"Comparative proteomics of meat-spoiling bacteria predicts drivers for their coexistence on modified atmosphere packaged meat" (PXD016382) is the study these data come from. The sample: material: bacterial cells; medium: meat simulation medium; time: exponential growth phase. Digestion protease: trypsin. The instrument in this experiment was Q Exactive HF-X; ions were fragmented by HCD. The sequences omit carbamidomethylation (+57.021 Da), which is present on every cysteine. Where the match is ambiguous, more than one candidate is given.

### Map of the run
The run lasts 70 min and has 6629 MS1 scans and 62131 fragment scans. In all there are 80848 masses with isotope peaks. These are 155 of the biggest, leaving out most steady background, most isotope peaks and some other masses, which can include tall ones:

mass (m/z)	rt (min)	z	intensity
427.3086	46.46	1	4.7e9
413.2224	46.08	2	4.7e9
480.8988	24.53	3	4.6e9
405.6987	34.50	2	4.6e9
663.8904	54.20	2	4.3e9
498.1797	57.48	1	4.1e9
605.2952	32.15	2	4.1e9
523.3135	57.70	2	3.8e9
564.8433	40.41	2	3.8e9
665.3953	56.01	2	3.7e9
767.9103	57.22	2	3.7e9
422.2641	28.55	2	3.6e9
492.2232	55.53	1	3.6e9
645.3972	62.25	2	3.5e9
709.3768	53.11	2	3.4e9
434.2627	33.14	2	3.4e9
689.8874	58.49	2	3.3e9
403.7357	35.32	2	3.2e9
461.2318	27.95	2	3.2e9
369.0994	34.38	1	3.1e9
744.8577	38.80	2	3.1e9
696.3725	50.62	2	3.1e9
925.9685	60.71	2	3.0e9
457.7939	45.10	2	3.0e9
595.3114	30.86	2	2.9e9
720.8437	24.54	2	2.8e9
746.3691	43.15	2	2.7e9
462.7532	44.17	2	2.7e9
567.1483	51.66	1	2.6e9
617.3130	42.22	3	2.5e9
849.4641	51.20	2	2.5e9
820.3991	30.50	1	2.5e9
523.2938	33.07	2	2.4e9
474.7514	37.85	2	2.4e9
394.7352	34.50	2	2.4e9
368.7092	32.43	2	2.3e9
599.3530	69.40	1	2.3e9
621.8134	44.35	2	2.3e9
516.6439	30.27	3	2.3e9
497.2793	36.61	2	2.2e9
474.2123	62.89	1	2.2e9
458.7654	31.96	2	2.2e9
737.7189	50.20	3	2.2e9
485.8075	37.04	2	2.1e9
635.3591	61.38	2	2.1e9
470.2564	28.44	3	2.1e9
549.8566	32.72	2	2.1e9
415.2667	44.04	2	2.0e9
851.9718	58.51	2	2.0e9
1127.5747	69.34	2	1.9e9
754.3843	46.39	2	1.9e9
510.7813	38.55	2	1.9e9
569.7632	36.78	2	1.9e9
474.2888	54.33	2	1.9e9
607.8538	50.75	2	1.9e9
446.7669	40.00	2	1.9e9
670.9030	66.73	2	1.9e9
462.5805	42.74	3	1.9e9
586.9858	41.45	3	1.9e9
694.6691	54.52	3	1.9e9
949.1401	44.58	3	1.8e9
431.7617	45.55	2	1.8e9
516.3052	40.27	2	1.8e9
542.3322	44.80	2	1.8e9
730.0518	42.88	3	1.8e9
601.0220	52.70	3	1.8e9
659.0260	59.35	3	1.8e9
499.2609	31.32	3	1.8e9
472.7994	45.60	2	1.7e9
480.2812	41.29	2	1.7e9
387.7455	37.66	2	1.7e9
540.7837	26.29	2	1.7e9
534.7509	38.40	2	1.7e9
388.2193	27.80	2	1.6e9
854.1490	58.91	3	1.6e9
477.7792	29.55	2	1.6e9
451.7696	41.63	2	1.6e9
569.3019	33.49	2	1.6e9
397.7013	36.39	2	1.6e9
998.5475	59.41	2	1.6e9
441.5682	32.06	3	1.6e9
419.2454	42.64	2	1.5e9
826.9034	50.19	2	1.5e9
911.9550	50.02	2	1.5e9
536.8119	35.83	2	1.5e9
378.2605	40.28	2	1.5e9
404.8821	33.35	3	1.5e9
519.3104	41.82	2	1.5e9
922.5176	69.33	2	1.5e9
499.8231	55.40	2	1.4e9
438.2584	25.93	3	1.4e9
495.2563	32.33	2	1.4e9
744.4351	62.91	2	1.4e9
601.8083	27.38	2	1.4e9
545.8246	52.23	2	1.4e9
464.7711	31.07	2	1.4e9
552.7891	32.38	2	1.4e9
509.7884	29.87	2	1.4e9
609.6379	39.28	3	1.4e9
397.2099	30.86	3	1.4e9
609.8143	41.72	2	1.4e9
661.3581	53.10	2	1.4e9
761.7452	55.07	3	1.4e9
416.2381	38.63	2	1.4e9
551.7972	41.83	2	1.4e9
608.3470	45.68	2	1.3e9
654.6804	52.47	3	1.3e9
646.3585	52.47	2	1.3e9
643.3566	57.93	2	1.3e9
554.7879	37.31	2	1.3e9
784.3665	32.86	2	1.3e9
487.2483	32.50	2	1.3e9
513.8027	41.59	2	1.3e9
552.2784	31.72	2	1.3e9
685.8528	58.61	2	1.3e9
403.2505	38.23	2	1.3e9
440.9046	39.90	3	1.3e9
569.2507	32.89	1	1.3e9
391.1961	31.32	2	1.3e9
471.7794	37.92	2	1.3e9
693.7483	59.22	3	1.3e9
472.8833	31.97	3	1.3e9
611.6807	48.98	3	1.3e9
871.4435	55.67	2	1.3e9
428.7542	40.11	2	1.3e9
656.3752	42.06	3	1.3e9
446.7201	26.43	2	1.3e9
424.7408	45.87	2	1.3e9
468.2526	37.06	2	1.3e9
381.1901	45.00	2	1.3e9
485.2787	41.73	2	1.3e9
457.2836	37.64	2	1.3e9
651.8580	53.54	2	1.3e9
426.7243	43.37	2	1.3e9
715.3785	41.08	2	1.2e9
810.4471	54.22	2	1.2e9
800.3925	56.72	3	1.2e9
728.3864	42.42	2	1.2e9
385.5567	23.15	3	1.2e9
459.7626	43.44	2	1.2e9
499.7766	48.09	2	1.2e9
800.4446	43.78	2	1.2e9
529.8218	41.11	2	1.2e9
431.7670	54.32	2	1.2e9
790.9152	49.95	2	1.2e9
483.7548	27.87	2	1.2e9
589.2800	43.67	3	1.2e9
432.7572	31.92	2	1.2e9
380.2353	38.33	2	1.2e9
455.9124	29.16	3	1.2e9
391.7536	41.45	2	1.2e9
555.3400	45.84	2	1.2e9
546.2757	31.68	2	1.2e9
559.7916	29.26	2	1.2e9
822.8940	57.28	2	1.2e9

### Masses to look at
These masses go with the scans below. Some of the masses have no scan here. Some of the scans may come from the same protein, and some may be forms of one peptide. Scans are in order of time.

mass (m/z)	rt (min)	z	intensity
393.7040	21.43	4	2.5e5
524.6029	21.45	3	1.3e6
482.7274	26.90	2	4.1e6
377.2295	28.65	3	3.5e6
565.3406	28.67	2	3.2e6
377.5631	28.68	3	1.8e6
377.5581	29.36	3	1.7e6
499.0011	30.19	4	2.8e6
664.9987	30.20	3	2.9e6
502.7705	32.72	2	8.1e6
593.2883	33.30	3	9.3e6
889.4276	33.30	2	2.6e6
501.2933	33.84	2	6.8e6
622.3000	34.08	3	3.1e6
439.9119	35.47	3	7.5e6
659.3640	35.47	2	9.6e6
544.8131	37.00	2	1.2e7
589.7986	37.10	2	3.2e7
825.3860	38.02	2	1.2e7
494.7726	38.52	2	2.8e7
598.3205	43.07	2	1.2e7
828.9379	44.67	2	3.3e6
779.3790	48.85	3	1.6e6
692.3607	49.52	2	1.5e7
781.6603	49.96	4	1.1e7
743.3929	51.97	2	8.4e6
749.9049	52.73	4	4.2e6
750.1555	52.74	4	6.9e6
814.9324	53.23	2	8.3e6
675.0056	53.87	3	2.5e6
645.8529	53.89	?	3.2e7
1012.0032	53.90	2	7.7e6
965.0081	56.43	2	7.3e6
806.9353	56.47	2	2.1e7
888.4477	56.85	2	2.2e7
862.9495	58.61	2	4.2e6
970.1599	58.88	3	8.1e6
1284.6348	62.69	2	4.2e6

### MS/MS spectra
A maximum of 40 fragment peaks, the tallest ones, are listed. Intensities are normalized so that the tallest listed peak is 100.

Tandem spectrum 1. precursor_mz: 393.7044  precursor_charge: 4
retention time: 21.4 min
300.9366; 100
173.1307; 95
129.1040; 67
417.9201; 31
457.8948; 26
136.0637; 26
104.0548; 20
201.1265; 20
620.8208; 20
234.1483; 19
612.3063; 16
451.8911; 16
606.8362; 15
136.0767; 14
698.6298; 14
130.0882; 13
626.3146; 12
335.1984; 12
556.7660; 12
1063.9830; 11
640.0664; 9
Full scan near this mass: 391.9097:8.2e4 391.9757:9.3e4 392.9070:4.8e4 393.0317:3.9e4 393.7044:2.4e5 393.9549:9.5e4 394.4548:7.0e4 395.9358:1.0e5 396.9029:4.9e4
Peak identities: {"234.1483": "y2", "335.1984": "y3", "626.3146": "y5", "556.7660": "y9^2", "620.8208": "y10^2", "457.8948": "y11^3", "201.1265": "b2", "129.1040": "y1-18", "130.0882": "y1-17", "612.3063": "y10-17^2", "173.1307": "a2", "104.0548": "immonium M", "136.0767": "immonium Y"}
Candidate sequences:
1. TVMKNDKEYQTSK, 98%

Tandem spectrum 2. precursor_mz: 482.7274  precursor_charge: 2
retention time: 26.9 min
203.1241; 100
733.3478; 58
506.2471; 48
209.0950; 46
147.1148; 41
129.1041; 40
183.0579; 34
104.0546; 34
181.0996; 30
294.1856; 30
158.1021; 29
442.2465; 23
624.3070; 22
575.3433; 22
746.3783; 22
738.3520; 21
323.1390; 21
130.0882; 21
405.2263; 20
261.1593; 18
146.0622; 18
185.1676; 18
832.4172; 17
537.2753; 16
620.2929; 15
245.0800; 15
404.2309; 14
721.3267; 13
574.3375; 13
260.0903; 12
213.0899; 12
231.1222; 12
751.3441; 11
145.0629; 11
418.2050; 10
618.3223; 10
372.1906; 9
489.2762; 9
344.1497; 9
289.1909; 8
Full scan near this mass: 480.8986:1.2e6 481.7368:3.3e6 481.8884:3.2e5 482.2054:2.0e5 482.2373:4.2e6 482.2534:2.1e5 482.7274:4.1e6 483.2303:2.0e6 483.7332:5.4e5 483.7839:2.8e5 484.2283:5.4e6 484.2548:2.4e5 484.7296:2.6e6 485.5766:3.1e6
Peak identities: {"147.1148": "y1", "294.1856": "y2", "537.2753": "y4", "624.3070": "y5", "738.3520": "y6", "418.2050": "y7^2", "129.1041": "y1-18", "130.0882": "y1-17", "721.3267": "y6-17", "209.0950": "b2-18", "323.1390": "b3-18"}
Candidate sequences:
1. EPNSNEFK, 98%
Apparently also in the isolation window: MVDEVENK, 2+, precursor 482.23. Ions: y2 261.1593, y4 489.2762, y5 618.3223, y6 733.3478, y7 832.4172

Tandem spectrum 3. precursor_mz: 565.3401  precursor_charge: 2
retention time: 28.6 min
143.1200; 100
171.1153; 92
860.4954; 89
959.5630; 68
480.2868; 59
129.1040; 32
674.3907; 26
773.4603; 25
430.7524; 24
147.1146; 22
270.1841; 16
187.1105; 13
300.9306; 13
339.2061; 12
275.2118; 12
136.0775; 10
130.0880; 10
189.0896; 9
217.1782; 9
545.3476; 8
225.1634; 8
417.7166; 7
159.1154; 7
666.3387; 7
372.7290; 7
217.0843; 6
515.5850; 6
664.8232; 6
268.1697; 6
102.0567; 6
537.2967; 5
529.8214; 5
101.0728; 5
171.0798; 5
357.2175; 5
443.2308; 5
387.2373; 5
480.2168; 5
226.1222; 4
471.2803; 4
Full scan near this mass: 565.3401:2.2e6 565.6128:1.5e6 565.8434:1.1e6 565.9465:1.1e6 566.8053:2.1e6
Peak identities: {"147.1146": "y1", "275.2118": "y2", "545.3476": "y5", "674.3907": "y6", "773.4603": "y7", "387.2373": "y7^2", "860.4954": "y8", "430.7524": "y8^2", "959.5630": "y9", "480.2868": "y9^2", "529.8214": "y10^2", "171.1153": "b2", "270.1841": "b3", "357.2175": "b4", "129.1040": "y1-18", "130.0880": "y1-17", "471.2803": "y9-18^2", "339.2061": "b4-18", "143.1200": "a2", "159.1154": "internal VS-28", "187.1105": "internal VS", "102.0567": "immonium E"}
Candidate sequences:
1. AVVSVENGVKK, 99%

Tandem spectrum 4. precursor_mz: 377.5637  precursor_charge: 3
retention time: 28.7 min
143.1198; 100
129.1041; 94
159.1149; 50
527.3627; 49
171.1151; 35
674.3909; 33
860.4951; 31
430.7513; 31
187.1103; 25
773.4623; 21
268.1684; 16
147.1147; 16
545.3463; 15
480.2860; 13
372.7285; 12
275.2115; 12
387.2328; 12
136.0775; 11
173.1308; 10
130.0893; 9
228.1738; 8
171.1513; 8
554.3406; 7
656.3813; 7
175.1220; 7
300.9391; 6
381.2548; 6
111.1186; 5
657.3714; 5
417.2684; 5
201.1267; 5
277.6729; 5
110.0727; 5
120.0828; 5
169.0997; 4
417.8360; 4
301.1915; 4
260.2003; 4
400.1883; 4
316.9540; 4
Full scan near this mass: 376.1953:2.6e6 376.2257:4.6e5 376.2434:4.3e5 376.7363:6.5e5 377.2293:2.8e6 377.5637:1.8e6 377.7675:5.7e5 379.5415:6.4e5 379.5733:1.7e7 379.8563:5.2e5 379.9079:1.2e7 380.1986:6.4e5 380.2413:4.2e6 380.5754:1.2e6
Peak identities: {"147.1147": "y1", "275.2115": "y2", "545.3463": "y5", "674.3909": "y6", "773.4623": "y7", "387.2328": "y7^2", "860.4951": "y8", "430.7513": "y8^2", "480.2860": "y9^2", "171.1151": "b2", "129.1041": "y1-18", "130.0893": "y1-17", "656.3813": "y6-18", "657.3714": "y6-17", "143.1198": "a2", "159.1149": "internal VS-28", "169.0997": "internal VS-18", "187.1103": "internal VS", "228.1738": "internal VK", "400.1883": "internal VENG"}
Candidate sequences:
1. AVVSVENGVKK isolated at M+1, 99%

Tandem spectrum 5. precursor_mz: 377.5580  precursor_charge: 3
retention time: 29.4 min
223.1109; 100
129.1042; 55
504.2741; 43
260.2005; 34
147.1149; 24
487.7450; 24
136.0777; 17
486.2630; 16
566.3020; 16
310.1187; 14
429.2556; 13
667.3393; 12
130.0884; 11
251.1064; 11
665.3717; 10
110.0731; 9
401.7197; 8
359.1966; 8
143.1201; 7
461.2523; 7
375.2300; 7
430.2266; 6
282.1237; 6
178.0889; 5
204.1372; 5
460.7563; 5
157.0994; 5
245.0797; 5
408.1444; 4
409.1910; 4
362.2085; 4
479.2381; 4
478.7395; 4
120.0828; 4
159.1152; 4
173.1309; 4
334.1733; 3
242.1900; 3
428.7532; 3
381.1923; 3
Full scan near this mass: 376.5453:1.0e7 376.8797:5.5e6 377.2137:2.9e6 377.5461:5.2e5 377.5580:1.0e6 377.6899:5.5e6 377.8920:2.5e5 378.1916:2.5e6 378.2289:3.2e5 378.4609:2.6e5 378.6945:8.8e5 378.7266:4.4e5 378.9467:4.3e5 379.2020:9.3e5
Peak identities: no assignments
Candidate sequences: no confident match

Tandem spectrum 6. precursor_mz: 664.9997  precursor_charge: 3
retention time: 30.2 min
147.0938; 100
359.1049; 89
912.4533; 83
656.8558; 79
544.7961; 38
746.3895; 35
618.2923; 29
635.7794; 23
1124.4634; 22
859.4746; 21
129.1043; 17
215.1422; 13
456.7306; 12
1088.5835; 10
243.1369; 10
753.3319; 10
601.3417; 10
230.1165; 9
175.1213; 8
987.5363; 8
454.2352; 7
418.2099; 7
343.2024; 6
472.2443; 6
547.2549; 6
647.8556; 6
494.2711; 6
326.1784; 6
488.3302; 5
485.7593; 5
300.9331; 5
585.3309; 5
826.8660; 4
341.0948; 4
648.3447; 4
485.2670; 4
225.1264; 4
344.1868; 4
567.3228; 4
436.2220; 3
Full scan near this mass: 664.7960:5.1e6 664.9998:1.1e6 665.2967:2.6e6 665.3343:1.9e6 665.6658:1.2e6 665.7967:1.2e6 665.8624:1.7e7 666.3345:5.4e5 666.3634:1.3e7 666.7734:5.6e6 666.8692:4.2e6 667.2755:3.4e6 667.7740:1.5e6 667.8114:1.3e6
Peak identities: {"753.3319": "y13^2", "826.8660": "y14^2", "488.3302": "b4"}
Candidate sequences:
1. KVIFPNNEDDSNEEKSK, 60%

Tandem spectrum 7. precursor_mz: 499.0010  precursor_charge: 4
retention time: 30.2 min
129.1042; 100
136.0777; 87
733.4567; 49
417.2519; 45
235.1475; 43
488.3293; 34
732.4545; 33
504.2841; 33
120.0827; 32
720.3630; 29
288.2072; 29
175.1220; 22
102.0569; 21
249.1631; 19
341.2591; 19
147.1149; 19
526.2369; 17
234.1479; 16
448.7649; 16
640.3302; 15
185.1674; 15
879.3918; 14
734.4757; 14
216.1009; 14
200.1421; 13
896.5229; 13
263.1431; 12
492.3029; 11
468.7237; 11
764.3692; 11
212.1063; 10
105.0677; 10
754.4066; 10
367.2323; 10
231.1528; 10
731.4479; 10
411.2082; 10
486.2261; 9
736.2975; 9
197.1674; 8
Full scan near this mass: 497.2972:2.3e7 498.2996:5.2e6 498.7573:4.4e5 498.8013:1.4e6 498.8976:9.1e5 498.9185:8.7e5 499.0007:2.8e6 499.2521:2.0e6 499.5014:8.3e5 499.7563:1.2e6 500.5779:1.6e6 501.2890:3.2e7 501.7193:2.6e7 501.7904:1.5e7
Peak identities: {"147.1149": "y1", "234.1479": "y2", "411.2082": "y7^2", "468.7237": "y8^2", "526.2369": "y9^2", "341.2591": "b3", "488.3293": "b4", "129.1042": "y1-18", "102.0569": "immonium E", "120.0827": "immonium F"}
Candidate sequences:
1. KVIFPNNEDDSNEEKSK, 90%

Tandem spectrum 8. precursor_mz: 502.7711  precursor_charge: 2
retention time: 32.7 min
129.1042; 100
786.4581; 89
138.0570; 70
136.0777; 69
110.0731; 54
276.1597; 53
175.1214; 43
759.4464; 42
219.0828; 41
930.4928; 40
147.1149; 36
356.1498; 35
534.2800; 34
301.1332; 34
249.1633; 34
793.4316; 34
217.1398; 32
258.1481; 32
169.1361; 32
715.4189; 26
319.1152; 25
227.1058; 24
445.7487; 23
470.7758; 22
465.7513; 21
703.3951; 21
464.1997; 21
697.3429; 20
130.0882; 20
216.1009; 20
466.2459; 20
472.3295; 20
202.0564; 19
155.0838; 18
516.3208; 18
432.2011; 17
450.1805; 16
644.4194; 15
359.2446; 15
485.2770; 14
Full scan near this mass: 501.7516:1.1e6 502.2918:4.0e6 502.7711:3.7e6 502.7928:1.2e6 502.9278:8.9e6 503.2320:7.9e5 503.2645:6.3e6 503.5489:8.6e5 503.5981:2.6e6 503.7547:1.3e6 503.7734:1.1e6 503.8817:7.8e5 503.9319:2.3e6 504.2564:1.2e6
Peak identities: {"175.1214": "y1", "359.2446": "y3", "472.3295": "y4", "715.4189": "y6", "786.4581": "y7", "219.0828": "b2", "155.0838": "b2-64"}
Candidate sequences:
1. AM[Oxidation]ANEIIAR, 99%

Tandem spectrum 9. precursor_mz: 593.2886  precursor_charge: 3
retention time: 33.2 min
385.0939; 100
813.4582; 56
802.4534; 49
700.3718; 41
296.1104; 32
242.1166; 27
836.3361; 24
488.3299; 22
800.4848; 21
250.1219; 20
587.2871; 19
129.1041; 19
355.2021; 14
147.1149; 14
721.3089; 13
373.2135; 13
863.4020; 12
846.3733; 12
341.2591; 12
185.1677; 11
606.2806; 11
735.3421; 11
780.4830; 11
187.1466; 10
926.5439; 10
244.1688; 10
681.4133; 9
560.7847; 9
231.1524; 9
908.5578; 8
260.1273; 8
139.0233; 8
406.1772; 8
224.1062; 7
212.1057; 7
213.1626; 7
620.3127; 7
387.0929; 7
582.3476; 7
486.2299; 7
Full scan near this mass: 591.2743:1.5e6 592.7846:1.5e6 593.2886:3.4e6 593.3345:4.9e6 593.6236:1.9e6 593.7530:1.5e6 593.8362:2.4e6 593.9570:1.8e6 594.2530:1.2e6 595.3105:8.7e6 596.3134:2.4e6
Against scan 7, the neutral mass is about 215.13 Da lighter. The peaks in common include scan 7's b3, b4 and y1.
Peak identities: {"147.1149": "y1", "260.1273": "y4^2", "606.2806": "y5", "721.3089": "y6", "836.3361": "y7", "341.2591": "b3", "488.3299": "b4", "129.1041": "y1-18", "681.4133": "b6-18", "587.2871": "prec-18^3"}
Candidate sequences:
1. KVIFPNNEDDSNEEK, 99%

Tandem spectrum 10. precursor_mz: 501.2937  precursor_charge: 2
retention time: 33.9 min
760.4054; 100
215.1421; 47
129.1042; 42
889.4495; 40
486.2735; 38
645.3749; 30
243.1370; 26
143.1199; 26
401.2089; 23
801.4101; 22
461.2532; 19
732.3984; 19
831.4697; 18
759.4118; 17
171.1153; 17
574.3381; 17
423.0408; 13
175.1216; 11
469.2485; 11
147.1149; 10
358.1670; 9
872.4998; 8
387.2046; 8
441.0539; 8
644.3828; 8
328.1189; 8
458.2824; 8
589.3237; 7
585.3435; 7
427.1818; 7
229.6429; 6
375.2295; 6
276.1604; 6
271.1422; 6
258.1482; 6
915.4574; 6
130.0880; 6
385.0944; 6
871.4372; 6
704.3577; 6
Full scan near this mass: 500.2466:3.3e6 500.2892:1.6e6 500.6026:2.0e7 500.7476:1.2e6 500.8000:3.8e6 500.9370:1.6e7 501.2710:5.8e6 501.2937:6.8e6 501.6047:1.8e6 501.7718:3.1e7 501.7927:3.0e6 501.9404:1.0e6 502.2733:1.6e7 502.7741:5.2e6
Against scan 3, this peptide measures about 128.09 Da lighter. Recurring here: that scan's b2 and y1. Shifted by that mass: scan 3's y8 to 732.3984 (y7 here), y9 to 831.4697 (y8 here).
Peak identities: {"147.1149": "y1", "732.3984": "y7", "831.4697": "y8", "171.1153": "b2", "130.0880": "y1-17", "143.1199": "a2"}
Candidate sequences:
1. AVVSVENGVK, 55%

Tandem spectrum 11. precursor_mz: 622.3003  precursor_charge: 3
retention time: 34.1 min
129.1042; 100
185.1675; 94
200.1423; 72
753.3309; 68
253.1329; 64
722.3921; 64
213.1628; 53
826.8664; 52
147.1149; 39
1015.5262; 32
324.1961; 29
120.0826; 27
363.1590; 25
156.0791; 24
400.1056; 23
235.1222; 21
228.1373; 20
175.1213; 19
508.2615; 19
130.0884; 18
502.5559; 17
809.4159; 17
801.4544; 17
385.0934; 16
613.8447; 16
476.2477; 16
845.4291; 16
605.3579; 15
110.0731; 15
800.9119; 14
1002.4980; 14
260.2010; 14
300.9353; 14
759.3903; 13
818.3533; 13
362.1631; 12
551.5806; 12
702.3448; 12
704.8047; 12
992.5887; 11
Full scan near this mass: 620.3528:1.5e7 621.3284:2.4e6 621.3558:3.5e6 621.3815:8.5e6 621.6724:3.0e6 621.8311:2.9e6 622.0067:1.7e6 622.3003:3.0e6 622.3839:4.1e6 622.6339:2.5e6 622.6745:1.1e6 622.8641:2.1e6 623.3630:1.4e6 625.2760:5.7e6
Peak identities: {"147.1149": "y1", "704.8047": "y12^2", "753.3309": "y13^2", "502.5559": "y13^3", "826.8664": "y14^2", "551.5806": "y14^3", "213.1628": "b2", "129.1042": "y1-18", "130.0884": "y1-17", "818.3533": "y14-17^2", "185.1675": "a2", "120.0826": "immonium F"}
Candidate sequences:
1. VIFPNNEDDSNEEKSK, 90%

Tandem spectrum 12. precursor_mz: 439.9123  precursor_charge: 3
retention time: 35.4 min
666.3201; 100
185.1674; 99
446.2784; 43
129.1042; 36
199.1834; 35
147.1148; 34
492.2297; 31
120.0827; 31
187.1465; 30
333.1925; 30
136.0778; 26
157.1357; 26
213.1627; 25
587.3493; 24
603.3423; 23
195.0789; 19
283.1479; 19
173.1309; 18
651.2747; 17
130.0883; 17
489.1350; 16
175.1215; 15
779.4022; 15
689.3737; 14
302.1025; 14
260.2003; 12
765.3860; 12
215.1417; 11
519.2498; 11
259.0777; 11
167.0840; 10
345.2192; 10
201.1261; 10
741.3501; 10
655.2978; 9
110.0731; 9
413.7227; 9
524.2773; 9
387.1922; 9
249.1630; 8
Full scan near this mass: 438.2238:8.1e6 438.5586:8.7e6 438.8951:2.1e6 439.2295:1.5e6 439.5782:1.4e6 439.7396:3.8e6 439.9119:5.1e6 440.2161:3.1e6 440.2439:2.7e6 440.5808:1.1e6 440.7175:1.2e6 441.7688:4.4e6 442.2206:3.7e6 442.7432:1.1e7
Peak identities: {"175.1215": "y1", "333.1925": "y3", "446.2784": "y4", "741.3501": "b7-18"}
Candidate sequences:
1. KDVEEGTILASR, 90%

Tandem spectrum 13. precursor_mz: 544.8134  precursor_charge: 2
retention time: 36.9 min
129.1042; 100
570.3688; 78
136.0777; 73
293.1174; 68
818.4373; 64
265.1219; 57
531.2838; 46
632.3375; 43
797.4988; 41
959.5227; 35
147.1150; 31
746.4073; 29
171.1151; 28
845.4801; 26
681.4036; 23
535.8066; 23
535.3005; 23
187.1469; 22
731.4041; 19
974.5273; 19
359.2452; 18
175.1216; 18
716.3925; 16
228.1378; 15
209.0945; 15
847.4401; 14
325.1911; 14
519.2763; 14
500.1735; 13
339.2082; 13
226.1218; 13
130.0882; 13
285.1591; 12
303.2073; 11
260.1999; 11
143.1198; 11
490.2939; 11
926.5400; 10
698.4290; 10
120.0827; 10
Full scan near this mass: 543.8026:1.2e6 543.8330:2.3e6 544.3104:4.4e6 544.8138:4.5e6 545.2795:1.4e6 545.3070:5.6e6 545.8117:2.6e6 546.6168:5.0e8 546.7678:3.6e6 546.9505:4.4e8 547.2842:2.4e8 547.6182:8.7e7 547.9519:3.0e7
Peak identities: {"147.1150": "y1", "531.2838": "y5", "632.3375": "y6", "731.4041": "y7", "818.4373": "y8", "974.5273": "y10", "171.1151": "b2", "129.1042": "y1-18", "130.0882": "y1-17", "339.2082": "b4-18", "143.1198": "a2", "535.3005": "prec-18^2", "535.8066": "prec-18^2 isotope"}
Candidate sequences:
1. LGVSVTPSEAK isolated at M+1, 99%

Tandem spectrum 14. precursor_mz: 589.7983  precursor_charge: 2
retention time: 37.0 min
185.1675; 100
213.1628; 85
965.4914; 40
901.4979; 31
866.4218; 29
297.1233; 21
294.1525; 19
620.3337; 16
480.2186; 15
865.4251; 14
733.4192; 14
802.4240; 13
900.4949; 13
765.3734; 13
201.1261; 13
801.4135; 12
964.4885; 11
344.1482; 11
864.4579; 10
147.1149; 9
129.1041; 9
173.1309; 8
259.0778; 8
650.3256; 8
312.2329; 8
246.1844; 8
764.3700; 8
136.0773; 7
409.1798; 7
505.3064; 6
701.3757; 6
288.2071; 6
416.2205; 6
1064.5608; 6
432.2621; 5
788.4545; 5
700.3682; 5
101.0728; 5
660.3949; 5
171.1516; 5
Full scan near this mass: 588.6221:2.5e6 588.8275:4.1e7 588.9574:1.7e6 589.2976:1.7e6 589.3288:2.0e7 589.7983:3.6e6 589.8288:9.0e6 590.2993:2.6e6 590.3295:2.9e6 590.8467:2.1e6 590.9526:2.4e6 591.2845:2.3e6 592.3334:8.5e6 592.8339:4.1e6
Peak identities: {"147.1149": "y1", "505.3064": "y5", "620.3337": "y6", "733.4192": "y7", "864.4579": "y8", "129.1041": "y1-18", "297.1233": "b3-18", "101.0728": "immonium Q"}
Candidate sequences:
1. EGQMLDSGTIK, 90%
Apparently also in the isolation window: IVVTNGIADM[Oxidation]K, 2+, precursor 588.83. Ions: b2 213.1628, y2 294.1525, b3 312.2329, y3 409.1798, y4 480.2186, y6 650.3256, y7 764.3700, y8 865.4251, y9 964.4885

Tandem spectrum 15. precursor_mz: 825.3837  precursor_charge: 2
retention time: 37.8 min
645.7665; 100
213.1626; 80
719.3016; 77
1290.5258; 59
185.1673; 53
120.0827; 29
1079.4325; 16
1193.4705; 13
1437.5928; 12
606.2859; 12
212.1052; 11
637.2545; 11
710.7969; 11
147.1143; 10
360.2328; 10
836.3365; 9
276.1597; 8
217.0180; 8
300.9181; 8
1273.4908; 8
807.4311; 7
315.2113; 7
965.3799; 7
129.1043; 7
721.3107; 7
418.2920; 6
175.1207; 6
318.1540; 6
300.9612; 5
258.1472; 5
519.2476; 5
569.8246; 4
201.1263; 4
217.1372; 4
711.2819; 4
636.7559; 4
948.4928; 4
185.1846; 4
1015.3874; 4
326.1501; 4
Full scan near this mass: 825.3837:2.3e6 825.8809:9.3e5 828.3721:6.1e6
Relative to scan 9, this peptide measures about 128.09 Da lighter. Recurring here: that scan's y1, y5, y6 and y7. Moved by the same mass: scan 9's b3 to 213.1626 (b2 here), b4 to 360.2328 (b3 here).
Peak identities: {"147.1143": "y1", "276.1597": "y2", "519.2476": "y4", "606.2859": "y5", "721.3107": "y6", "836.3365": "y7", "965.3799": "y8", "1079.4325": "y9", "1193.4705": "y10", "1290.5258": "y11", "645.7665": "y11^2", "1437.5928": "y12", "719.3016": "y12^2", "213.1626": "b2", "360.2328": "b3", "129.1043": "y1-18", "258.1472": "y2-18", "1273.4908": "y11-17", "636.7559": "y11-18^2", "637.2545": "y11-17^2", "185.1673": "a2", "212.1052": "internal PN", "326.1501": "internal PNN", "120.0827": "immonium F"}
Candidate sequences:
1. VIFPNNEDDSNEEK, 99%

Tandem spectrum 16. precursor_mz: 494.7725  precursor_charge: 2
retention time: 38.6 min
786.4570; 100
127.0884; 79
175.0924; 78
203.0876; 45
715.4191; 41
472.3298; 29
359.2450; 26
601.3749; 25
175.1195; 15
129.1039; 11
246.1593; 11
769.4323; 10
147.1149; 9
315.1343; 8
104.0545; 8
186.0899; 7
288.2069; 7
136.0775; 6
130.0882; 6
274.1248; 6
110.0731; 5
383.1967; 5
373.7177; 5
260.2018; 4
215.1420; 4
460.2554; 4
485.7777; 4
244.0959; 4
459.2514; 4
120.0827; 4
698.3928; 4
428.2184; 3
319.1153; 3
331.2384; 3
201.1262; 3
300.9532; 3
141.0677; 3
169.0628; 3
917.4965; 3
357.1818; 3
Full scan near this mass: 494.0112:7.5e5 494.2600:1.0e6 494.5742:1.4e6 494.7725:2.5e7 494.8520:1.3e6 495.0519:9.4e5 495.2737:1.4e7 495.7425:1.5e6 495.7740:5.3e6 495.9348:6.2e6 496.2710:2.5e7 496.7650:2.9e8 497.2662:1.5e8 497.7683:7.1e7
Against scan 8, this peptide measures about 16.00 Da lighter. The peaks in common include scan 8's y1, y3, y4, y6 and y7. Shifted by that mass: scan 8's b2 to 203.0876.
Peak identities: {"175.1195": "y1", "246.1593": "y2", "359.2450": "y3", "472.3298": "y4", "601.3749": "y5", "715.4191": "y6", "786.4570": "y7", "917.4965": "y8", "459.2514": "y8^2", "203.0876": "b2", "274.1248": "b3", "698.3928": "y6-17", "769.4323": "y7-17", "175.0924": "a2", "186.0899": "internal AN", "244.0959": "internal NE", "315.1343": "internal ANE", "357.1818": "internal NEI", "428.2184": "internal ANEI", "104.0545": "immonium M"}
Candidate sequences:
1. AMANEIIAR, 99%

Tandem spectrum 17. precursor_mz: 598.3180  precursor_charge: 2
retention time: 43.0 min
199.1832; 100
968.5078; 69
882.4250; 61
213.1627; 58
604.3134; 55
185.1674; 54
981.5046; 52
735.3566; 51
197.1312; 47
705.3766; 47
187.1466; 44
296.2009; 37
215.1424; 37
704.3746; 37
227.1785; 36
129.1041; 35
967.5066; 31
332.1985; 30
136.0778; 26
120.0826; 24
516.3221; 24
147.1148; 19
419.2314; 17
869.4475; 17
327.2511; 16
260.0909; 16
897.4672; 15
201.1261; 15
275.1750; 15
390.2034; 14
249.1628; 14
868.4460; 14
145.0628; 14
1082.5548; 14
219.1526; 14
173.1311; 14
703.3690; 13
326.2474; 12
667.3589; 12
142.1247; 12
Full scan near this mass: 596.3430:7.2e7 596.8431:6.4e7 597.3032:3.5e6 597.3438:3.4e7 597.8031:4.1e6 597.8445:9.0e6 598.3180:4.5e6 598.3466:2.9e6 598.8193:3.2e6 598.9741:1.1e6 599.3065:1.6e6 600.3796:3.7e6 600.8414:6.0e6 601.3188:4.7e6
Peak identities: {"147.1148": "y1", "275.1750": "y3", "332.1985": "y4", "419.2314": "y5", "604.3134": "y7", "735.3566": "y8", "882.4250": "y9", "981.5046": "y10", "1082.5548": "y11", "215.1424": "b2", "129.1041": "y1-18", "197.1312": "b2-18", "296.2009": "b3-18", "187.1466": "a2", "120.0826": "immonium F"}
Candidate sequences:
1. ITVFMGQSGAGK, 75%
2. LTVFMGQSGAGK, 25%
Leucine and isoleucine cannot be told apart here.

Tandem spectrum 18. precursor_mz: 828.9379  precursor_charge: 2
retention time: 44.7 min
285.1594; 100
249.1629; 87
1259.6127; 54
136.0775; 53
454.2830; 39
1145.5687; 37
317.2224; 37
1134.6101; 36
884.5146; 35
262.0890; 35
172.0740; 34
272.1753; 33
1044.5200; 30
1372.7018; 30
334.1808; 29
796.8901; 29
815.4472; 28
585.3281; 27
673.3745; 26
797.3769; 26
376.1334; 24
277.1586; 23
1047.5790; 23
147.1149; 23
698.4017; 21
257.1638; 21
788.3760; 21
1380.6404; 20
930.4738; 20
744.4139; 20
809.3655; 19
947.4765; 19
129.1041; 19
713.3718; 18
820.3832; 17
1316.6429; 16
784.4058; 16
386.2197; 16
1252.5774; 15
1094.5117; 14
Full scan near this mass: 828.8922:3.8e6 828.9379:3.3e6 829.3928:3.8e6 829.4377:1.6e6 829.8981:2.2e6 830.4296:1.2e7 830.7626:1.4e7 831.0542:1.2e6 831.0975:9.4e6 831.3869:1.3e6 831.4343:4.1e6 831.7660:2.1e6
Peak identities: {"272.1753": "y2", "386.2197": "y3", "673.3745": "y6", "744.4139": "y7", "815.4472": "y8", "930.4738": "y9", "1044.5200": "y10", "1145.5687": "y11", "1259.6127": "y12", "1372.7018": "y13", "172.0740": "b2", "285.1594": "b3", "257.1638": "a3"}
Candidate sequences:
1. NGLLNTNDAASSLNPR, 90%
Apparently also in the isolation window: M[Oxidation]NNM[Oxidation]SYSVLMHGLK, 2+, precursor 828.89. Ions: y1 147.1149, b2 262.0890, y3 317.2224, b3 376.1334, y4 454.2830, y5 585.3281, y8 884.5146, y9 1047.5790, y10 1134.6101

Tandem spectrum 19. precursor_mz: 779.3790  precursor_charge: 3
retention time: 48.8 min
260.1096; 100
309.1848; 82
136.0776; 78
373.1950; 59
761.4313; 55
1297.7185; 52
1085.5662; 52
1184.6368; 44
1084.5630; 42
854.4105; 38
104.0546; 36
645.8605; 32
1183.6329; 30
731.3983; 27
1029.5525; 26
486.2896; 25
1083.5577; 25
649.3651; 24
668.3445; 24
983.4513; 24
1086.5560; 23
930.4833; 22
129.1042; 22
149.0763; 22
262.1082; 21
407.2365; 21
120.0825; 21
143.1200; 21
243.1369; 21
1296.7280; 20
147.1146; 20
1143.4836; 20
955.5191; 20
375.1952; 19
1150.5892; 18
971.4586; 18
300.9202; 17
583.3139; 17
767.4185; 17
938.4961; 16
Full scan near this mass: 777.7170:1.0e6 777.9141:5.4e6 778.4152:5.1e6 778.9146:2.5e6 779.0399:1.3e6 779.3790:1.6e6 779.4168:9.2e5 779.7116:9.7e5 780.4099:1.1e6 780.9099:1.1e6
Peak identities: {"668.3445": "y5", "854.4105": "y7", "983.4513": "y8", "1143.4836": "y9", "767.4185": "b7", "930.4833": "b8", "1029.5525": "b9", "120.0825": "immonium F", "136.0776": "immonium Y"}
Candidate sequences:
1. KALSGFYYVYCEGETYQTR isolated at M+1, 90%

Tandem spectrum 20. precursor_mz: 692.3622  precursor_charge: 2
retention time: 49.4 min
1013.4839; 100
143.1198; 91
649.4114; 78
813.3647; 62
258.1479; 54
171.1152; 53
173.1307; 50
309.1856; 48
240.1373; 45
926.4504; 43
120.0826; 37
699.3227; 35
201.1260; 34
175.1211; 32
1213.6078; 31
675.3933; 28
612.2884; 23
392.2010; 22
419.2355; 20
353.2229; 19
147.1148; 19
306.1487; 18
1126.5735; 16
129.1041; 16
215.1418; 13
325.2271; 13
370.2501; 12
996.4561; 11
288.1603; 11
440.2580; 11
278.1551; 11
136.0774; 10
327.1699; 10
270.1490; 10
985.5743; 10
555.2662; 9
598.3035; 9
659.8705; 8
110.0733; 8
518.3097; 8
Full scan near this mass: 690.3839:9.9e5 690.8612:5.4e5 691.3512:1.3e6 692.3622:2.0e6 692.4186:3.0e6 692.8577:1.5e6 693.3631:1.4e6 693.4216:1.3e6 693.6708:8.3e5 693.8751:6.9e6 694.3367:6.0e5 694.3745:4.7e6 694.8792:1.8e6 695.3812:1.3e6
Peak identities: {"147.1148": "y1", "278.1551": "y2", "392.2010": "y3", "555.2662": "y4", "612.2884": "y5", "699.3227": "y6", "813.3647": "y7", "926.4504": "y8", "1013.4839": "y9", "1126.5735": "y10", "1213.6078": "y11", "171.1152": "b2", "258.1479": "b3", "129.1041": "y1-18", "996.4561": "y9-17", "598.3035": "y11-18^2", "240.1373": "b3-18", "353.2229": "b4-18", "440.2580": "b5-18", "143.1198": "a2", "173.1307": "internal IS-28", "201.1260": "internal IS", "270.1490": "internal SLS-18", "288.1603": "internal SLS", "136.0774": "immonium Y"}
Candidate sequences:
1. GISLSLNSGYNMK, 99%

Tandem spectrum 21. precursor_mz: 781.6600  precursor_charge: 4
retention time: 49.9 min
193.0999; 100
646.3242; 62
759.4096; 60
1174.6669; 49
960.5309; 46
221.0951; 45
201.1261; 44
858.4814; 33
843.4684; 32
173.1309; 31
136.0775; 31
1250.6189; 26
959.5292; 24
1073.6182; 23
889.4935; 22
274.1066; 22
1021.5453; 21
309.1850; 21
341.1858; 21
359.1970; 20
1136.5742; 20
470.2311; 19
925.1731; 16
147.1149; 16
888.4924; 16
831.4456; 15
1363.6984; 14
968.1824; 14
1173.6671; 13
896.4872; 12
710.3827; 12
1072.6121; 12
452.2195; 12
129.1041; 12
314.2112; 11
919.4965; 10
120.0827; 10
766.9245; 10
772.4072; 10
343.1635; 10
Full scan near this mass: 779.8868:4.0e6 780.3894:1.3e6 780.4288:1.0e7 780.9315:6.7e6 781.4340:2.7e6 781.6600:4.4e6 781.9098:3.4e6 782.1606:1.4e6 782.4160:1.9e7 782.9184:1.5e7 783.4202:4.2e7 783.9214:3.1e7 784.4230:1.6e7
Peak identities: {"147.1149": "y1", "710.3827": "y14^2", "766.9245": "y15^2", "831.4456": "y16^2", "843.4684": "y24^3", "925.1731": "y27^3", "968.1824": "y28^3", "221.0951": "b2", "129.1041": "y1-18", "201.1261": "y4-17^2", "193.0999": "a2", "274.1066": "internal ESG", "343.1635": "internal SGTP", "136.0775": "immonium Y"}
Candidate sequences:
1. GYESGTPVLDKNTVEISGAESEVDKVATVK isolated at M+1, 55%

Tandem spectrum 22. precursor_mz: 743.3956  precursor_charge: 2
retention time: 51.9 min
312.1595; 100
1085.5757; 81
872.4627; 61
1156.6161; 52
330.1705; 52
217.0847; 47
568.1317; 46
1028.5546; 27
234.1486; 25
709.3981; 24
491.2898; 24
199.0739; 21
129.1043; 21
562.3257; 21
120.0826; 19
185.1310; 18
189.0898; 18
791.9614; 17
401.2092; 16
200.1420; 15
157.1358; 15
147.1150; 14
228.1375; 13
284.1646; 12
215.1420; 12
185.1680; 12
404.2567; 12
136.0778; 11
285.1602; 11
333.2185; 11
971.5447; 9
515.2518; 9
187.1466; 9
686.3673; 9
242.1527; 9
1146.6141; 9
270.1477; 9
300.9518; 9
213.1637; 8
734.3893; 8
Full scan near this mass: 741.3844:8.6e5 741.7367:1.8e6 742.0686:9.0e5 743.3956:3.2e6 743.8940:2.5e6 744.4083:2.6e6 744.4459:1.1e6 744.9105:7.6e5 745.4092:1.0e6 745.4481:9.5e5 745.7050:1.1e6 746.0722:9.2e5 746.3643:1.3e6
Peak identities: {"147.1150": "y1", "234.1486": "y2", "333.2185": "y3", "404.2567": "y4", "491.2898": "y5", "562.3257": "y6", "709.3981": "y7", "872.4627": "y8", "1028.5546": "y10", "1085.5757": "y11", "1156.6161": "y12", "217.0847": "b2", "330.1705": "b3", "401.2092": "b4", "515.2518": "b6", "129.1043": "y1-18", "199.0739": "b2-18", "312.1595": "b3-18", "189.0898": "a2", "734.3893": "prec-18^2", "157.1358": "internal LA-28", "185.1310": "internal LA", "187.1466": "internal TL-28", "215.1420": "internal TL", "242.1527": "internal LAG", "285.1602": "internal AGGV", "120.0826": "immonium F", "136.0778": "immonium Y"}
Candidate sequences:
1. DTLAGGVYFASAVSK, 99%

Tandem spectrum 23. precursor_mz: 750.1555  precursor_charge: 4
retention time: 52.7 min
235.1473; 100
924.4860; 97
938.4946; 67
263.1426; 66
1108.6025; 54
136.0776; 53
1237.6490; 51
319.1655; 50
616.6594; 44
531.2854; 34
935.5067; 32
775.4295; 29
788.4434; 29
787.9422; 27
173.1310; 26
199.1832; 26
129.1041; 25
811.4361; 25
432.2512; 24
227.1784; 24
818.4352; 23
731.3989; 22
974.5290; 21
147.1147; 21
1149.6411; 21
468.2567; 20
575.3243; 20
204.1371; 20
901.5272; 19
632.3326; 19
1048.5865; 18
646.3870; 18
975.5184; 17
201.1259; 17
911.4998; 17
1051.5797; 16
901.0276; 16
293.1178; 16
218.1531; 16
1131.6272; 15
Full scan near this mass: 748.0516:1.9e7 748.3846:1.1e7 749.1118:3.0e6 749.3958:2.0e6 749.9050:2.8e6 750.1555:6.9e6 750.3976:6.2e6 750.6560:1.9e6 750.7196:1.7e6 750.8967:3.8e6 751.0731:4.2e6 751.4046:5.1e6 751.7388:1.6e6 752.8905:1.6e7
Peak identities: {"147.1147": "y1", "218.1531": "y2", "531.2854": "y5", "632.3326": "y6", "731.3989": "y7", "818.4352": "y8", "974.5290": "y10", "811.4361": "y16^2", "924.4860": "y18^2", "616.6594": "y18^3", "935.5067": "b9", "468.2567": "b9^2", "1048.5865": "b10", "1149.6411": "b11", "575.3243": "b11^2", "129.1041": "y1-18", "201.1259": "y2-17", "1131.6272": "b11-18"}
Candidate sequences:
1. LGVGEHTIQLTPEGFSDKLGVSVTPSEAK isolated at M+1, 90%

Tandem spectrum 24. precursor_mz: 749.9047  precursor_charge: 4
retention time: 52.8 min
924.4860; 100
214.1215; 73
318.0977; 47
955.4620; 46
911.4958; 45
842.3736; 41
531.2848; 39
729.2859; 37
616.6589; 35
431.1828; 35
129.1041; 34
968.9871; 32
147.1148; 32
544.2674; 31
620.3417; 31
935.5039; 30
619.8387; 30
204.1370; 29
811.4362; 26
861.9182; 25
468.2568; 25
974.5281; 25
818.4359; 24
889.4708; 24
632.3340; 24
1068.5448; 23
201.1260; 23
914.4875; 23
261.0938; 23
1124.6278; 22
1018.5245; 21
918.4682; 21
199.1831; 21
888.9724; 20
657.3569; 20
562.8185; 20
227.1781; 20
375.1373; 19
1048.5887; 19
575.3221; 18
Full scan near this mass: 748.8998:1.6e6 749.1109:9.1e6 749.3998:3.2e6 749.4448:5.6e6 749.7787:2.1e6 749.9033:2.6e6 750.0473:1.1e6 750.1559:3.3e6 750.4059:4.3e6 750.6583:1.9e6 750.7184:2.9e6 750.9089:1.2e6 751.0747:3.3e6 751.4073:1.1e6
Peak identities: {"147.1148": "y1", "531.2848": "y5", "632.3340": "y6", "818.4359": "y8", "974.5281": "y10", "811.4362": "y16^2", "924.4860": "y18^2", "616.6589": "y18^3", "935.5039": "b9", "468.2568": "b9^2", "1048.5887": "b10", "575.3221": "b11^2", "129.1041": "y1-18", "201.1260": "y2-17", "657.3569": "y13-17^2", "214.1215": "internal GVG"}
Candidate sequences:
1. LGVGEHTIQLTPEGFSDKLGVSVTPSEAK, 90%

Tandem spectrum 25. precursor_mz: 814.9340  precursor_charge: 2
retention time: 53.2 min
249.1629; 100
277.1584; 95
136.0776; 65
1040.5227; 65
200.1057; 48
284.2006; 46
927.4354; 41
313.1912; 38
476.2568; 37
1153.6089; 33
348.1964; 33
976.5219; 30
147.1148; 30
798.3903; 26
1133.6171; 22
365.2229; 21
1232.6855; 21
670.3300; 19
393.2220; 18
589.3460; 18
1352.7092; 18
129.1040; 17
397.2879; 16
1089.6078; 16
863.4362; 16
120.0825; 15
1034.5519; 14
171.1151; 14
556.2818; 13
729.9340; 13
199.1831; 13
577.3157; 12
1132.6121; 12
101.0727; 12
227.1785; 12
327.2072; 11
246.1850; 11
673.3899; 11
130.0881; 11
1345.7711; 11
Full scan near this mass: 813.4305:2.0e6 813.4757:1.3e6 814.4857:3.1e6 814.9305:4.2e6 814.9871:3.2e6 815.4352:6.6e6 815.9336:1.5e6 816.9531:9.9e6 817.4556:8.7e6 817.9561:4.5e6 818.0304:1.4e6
Peak identities: {"147.1148": "y1", "246.1850": "y2", "393.2220": "y3", "556.2818": "y4", "670.3300": "y5", "798.3903": "y6", "927.4354": "y7", "1040.5227": "y8", "1153.6089": "y9", "1352.7092": "y11", "277.1584": "b2", "348.1964": "b3", "476.2568": "b4", "589.3460": "b5", "129.1040": "y1-18", "130.0881": "y1-17", "863.4362": "y7-64", "976.5219": "y8-64", "1089.6078": "y9-64", "249.1629": "a2", "199.1831": "internal IL-28", "200.1057": "internal AQ", "227.1785": "internal IL", "313.1912": "internal LAQ", "101.0727": "immonium Q", "136.0776": "immonium Y"}
Candidate sequences:
1. YLAQILEQNYM[Oxidation]VK, 99%

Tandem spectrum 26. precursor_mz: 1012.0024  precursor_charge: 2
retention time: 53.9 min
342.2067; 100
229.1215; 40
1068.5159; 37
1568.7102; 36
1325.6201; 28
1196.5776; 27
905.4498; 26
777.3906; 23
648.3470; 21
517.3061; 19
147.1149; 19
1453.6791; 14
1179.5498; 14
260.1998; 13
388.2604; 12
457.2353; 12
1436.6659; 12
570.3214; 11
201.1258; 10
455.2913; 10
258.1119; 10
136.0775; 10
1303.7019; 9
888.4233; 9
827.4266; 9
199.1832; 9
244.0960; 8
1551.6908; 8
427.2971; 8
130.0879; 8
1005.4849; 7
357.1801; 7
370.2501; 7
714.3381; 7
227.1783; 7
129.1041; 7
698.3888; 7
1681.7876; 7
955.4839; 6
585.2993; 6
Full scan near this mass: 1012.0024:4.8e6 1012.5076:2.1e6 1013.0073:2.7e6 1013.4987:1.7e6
Peak identities: {"147.1149": "y1", "260.1998": "y2", "388.2604": "y3", "517.3061": "y4", "648.3470": "y5", "777.3906": "y6", "905.4498": "y7", "1068.5159": "y8", "1196.5776": "y9", "1325.6201": "y10", "1453.6791": "y11", "1568.7102": "y12", "1681.7876": "y13", "229.1215": "b2", "342.2067": "b3", "455.2913": "b4", "570.3214": "b5", "827.4266": "b7", "955.4839": "b8", "129.1041": "y1-18", "130.0879": "y1-17", "370.2501": "y3-18", "888.4233": "y7-17", "1179.5498": "y9-17", "1436.6659": "y11-17", "1551.6908": "y12-17", "201.1258": "a2", "427.2971": "a4", "199.1832": "internal LL-28", "227.1783": "internal LL", "244.0960": "internal DQ", "258.1119": "internal QE", "357.1801": "internal LDQ", "457.2353": "internal DLLD", "136.0775": "immonium Y"}
Candidate sequences:
1. IDLLDQEQYQEMEQIK, 99%

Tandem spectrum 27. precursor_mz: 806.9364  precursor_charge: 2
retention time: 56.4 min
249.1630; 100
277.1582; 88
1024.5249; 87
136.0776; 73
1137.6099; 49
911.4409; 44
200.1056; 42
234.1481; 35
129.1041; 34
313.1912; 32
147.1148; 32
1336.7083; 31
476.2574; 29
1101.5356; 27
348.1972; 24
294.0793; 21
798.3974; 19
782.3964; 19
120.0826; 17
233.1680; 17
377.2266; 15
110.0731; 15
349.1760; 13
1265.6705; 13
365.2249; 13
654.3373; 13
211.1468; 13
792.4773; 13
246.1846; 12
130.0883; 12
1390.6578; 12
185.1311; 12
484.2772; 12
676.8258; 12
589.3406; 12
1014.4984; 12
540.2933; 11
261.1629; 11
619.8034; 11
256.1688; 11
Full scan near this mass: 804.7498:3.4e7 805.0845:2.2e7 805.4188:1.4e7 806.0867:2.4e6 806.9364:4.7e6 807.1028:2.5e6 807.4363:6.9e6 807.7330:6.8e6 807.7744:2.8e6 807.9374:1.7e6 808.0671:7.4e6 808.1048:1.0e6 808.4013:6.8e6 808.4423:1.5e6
Relative to scan 25, the neutral mass is about 16.00 Da lighter. The peaks in common include that scan's b2, b3, b4, b5, y1 and y2. Moved by the same mass: scan 25's y3 to 377.2266, y4 to 540.2933, y5 to 654.3373, y6 to 782.3964, y7 to 911.4409.
Peak identities: {"147.1148": "y1", "246.1846": "y2", "377.2266": "y3", "540.2933": "y4", "654.3373": "y5", "782.3964": "y6", "911.4409": "y7", "1024.5249": "y8", "1137.6099": "y9", "1265.6705": "y10", "1336.7083": "y11", "277.1582": "b2", "348.1972": "b3", "476.2574": "b4", "589.3406": "b5", "129.1041": "y1-18", "130.0883": "y1-17", "249.1630": "a2", "185.1311": "internal LA", "200.1056": "internal AQ", "313.1912": "internal LAQ", "136.0776": "immonium Y"}
Candidate sequences:
1. YLAQILEQNYMVK, 99%

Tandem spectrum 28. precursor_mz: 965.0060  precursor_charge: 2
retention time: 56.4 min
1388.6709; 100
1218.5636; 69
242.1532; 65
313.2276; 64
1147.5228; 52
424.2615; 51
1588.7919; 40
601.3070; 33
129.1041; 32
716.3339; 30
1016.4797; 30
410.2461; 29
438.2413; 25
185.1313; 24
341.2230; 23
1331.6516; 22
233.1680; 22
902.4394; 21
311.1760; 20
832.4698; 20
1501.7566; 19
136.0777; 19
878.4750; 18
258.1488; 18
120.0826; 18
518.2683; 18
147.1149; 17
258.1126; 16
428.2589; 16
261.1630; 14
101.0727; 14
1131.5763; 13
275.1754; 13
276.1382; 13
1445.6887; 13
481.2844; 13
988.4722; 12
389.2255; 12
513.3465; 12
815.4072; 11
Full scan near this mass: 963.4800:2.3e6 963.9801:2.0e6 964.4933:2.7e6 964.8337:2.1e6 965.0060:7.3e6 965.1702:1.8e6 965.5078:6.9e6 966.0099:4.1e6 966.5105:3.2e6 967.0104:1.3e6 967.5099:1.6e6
Peak identities: {"147.1149": "y1", "275.1754": "y2", "438.2413": "y3", "601.3070": "y4", "716.3339": "y5", "815.4072": "y6", "902.4394": "y7", "1016.4797": "y8", "1147.5228": "y9", "1218.5636": "y10", "1331.6516": "y11", "1388.6709": "y12", "1501.7566": "y13", "1588.7919": "y14", "185.1313": "b2", "242.1532": "b3", "341.2230": "b4", "428.2589": "b5", "129.1041": "y1-18", "258.1488": "y2-17", "410.2461": "b5-18", "313.2276": "a4", "101.0727": "immonium Q", "136.0777": "immonium Y"}
Candidate sequences:
1. LAGVSIGLAMNSVDYYQK, 99%

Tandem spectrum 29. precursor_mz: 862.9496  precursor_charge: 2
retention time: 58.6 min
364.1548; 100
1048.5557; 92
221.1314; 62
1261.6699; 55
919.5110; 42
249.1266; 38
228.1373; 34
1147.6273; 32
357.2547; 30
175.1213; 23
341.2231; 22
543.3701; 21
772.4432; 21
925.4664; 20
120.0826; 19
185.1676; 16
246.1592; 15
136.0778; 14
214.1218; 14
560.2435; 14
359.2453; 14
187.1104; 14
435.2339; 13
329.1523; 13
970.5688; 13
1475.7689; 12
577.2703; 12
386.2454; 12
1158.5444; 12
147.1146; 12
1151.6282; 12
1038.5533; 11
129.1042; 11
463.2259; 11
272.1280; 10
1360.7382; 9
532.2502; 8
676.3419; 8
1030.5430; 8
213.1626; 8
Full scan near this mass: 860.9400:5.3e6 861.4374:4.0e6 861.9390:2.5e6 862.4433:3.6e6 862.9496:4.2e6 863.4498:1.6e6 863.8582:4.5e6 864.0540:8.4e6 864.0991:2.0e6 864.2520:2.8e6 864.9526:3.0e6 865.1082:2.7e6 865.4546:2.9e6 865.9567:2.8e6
Peak identities: {"175.1213": "y1", "246.1592": "y2", "359.2453": "y3", "543.3701": "y5", "772.4432": "y7", "919.5110": "y8", "1048.5557": "y9", "1147.6273": "y10", "1261.6699": "y11", "1360.7382": "y12", "1475.7689": "y13", "249.1266": "b2", "364.1548": "b3", "463.2259": "b4", "577.2703": "b5", "676.3419": "b6", "1030.5430": "y9-18", "560.2435": "b5-17", "221.1314": "a2", "214.1218": "internal VN", "329.1523": "internal DVN", "120.0826": "immonium F"}
Candidate sequences:
1. TFDVNVEFNDALLAR isolated at M+1, 99%

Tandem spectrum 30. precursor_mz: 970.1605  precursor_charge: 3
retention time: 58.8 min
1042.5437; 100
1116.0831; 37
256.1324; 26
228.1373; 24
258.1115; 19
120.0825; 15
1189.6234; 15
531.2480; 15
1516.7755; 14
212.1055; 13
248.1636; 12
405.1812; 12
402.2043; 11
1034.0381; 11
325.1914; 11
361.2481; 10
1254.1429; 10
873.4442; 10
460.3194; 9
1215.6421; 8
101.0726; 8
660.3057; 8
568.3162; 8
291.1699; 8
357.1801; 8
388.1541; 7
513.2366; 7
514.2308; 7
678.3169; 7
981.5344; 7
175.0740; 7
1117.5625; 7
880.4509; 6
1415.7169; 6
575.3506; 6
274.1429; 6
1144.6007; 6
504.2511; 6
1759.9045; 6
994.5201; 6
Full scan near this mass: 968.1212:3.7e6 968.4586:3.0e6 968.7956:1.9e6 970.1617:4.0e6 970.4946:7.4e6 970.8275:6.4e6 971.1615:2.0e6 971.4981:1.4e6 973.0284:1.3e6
Peak identities: {"248.1636": "y2", "361.2481": "y3", "460.3194": "y4", "575.3506": "y5", "981.5344": "y8", "1144.6007": "y9", "1215.6421": "y10", "1415.7169": "y12", "1516.7755": "y13", "1759.9045": "y16", "880.4509": "y16^2", "1042.5437": "y19^2", "1116.0831": "y20^2", "1189.6234": "y21^2", "1254.1429": "y22^2", "175.0740": "b2", "274.1429": "b3", "402.2043": "b4", "531.2480": "b5", "678.3169": "b6", "1034.0381": "y19-17^2", "256.1324": "b3-18", "513.2366": "b5-18", "660.3057": "b6-18", "212.1055": "internal PN", "228.1373": "internal VQ", "258.1115": "internal QE", "325.1914": "internal PNL", "357.1801": "internal VQE", "405.1812": "internal QEF", "504.2511": "internal VQEF", "568.3162": "internal PNLSGV", "101.0726": "immonium Q", "120.0825": "immonium F"}
Candidate sequences:
1. SSVQEFFPNLSGVTAEAYYKDDVLTK, 99%

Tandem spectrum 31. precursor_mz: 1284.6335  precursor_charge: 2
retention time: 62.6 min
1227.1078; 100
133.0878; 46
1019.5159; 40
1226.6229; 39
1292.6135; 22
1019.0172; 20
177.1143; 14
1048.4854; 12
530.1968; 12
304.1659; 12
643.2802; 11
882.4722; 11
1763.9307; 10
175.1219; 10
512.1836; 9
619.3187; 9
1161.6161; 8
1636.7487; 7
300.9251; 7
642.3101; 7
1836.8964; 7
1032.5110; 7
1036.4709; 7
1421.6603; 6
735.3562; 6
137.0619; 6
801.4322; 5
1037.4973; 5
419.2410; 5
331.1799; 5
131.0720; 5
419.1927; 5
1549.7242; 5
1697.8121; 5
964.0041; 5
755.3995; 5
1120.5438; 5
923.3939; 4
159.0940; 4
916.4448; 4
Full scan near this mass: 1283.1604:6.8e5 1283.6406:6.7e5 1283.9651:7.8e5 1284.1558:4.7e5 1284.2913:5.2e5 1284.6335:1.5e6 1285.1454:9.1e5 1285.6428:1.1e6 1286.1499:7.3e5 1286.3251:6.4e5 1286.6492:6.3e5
Peak identities: {"175.1219": "y1", "735.3562": "y5", "1048.4854": "y8", "1292.6135": "y10", "1421.6603": "y11", "1549.7242": "y12", "1636.7487": "y13", "619.3187": "b6", "801.4322": "b8-18"}
Candidate sequences:
1. AFETGLISLSQEPFPTDSYYFR, 90%

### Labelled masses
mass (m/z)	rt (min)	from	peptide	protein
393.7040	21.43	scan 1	TVMKNDKEYQTSK	CamS family sex pheromone protein (A0AAW9K4Q2)
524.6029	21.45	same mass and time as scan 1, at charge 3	TVMKNDKEYQTSK	CamS family sex pheromone protein (A0AAW9K4Q2)
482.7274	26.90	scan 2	EPNSNEFK	CamS family sex pheromone protein (A0AAW9K4Q2)
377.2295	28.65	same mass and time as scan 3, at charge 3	AVVSVENGVKK	CdaR family protein (A0AAW9K137)
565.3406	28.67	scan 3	AVVSVENGVKK	CdaR family protein (A0AAW9K137)
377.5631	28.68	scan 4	AVVSVENGVKK isolated at M+1	CdaR family protein (A0AAW9K137)
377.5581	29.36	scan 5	unknown	-
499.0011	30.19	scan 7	KVIFPNNEDDSNEEKSK	CamS family sex pheromone protein (A0AAW9K4Q2)
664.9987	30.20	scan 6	KVIFPNNEDDSNEEKSK (uncertain)	CamS family sex pheromone protein (A0AAW9K4Q2), if the peptide is right
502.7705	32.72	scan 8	AM[Oxidation]ANEIIAR	CamS family sex pheromone protein (A0AAW9K4Q2)
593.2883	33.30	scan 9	KVIFPNNEDDSNEEK	CamS family sex pheromone protein (A0AAW9K4Q2)
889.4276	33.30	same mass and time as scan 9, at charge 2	KVIFPNNEDDSNEEK	CamS family sex pheromone protein (A0AAW9K4Q2)
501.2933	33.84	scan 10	AVVSVENGVK (uncertain)	CdaR family protein (A0AAW9K137), if the peptide is right
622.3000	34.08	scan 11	VIFPNNEDDSNEEKSK	CamS family sex pheromone protein (A0AAW9K4Q2)
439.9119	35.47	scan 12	KDVEEGTILASR	rsgA
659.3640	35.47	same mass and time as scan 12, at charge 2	KDVEEGTILASR	rsgA
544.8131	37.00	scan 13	LGVSVTPSEAK isolated at M+1	CdaR family protein (A0AAW9K137)
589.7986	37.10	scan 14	EGQMLDSGTIK	CamS family sex pheromone protein (A0AAW9K4Q2)
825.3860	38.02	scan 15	VIFPNNEDDSNEEK	CamS family sex pheromone protein (A0AAW9K4Q2)
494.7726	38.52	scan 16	AMANEIIAR	CamS family sex pheromone protein (A0AAW9K4Q2)
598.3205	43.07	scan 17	ITVFMGQSGAGK (I or L uncertain)	rsgA
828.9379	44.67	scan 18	NGLLNTNDAASSLNPR	CdaR family protein (A0AAW9K137)
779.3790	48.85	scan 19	KALSGFYYVYCEGETYQTR isolated at M+1	rsgA
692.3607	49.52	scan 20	GISLSLNSGYNMK	CamS family sex pheromone protein (A0AAW9K4Q2)
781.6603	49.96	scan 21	GYESGTPVLDKNTVEISGAESEVDKVATVK isolated at M+1 (uncertain)	CdaR family protein (A0AAW9K137), if the peptide is right
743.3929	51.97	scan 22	DTLAGGVYFASAVSK	CamS family sex pheromone protein (A0AAW9K4Q2)
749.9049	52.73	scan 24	LGVGEHTIQLTPEGFSDKLGVSVTPSEAK	CdaR family protein (A0AAW9K137)
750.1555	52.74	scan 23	LGVGEHTIQLTPEGFSDKLGVSVTPSEAK isolated at M+1	CdaR family protein (A0AAW9K137)
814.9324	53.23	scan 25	YLAQILEQNYM[Oxidation]VK	CamS family sex pheromone protein (A0AAW9K4Q2)
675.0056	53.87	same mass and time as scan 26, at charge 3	IDLLDQEQYQEMEQIK	rsgA
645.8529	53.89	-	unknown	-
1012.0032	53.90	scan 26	IDLLDQEQYQEMEQIK	rsgA
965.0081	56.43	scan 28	LAGVSIGLAMNSVDYYQK	CamS family sex pheromone protein (A0AAW9K4Q2)
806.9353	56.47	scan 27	YLAQILEQNYMVK	CamS family sex pheromone protein (A0AAW9K4Q2)
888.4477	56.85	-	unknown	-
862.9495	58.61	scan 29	TFDVNVEFNDALLAR isolated at M+1	CdaR family protein (A0AAW9K137)
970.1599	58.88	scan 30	SSVQEFFPNLSGVTAEAYYKDDVLTK	CamS family sex pheromone protein (A0AAW9K4Q2)
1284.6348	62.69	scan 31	AFETGLISLSQEPFPTDSYYFR	CamS family sex pheromone protein (A0AAW9K4Q2)

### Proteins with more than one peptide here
- Scans 1, 2, 7, 8, 9, 11, 14, 15, 16, 20, 22, 25, 27, 28, 30 and 31: 14 peptides of CamS family sex pheromone protein (RAK27_08380, A0AAW9K4Q2). These scans cover residues 52-64, 67-112, 150-162, 169-186, 208-216, 239-253, 269-285, 291-316 and 368-375 of its 380 residues. Scan 6 may belong here too.
- Scans 3, 4, 13, 18, 23, 24 and 29: 5 peptides of CdaR family protein (RAK27_02350, A0AAW9K137). These scans cover residues 32-47, 105-133, 143-157 and 188-198 of its 380 residues. Scans 10 and 21 may belong here too.
- Scans 12, 17, 19 and 26: 4 peptides of Small ribosomal subunit biogenesis GTPase RsgA (rsgA, A0AAW9K713). These scans cover residues 11-29, 117-132, 165-176 and 268-279 of its 301 residues.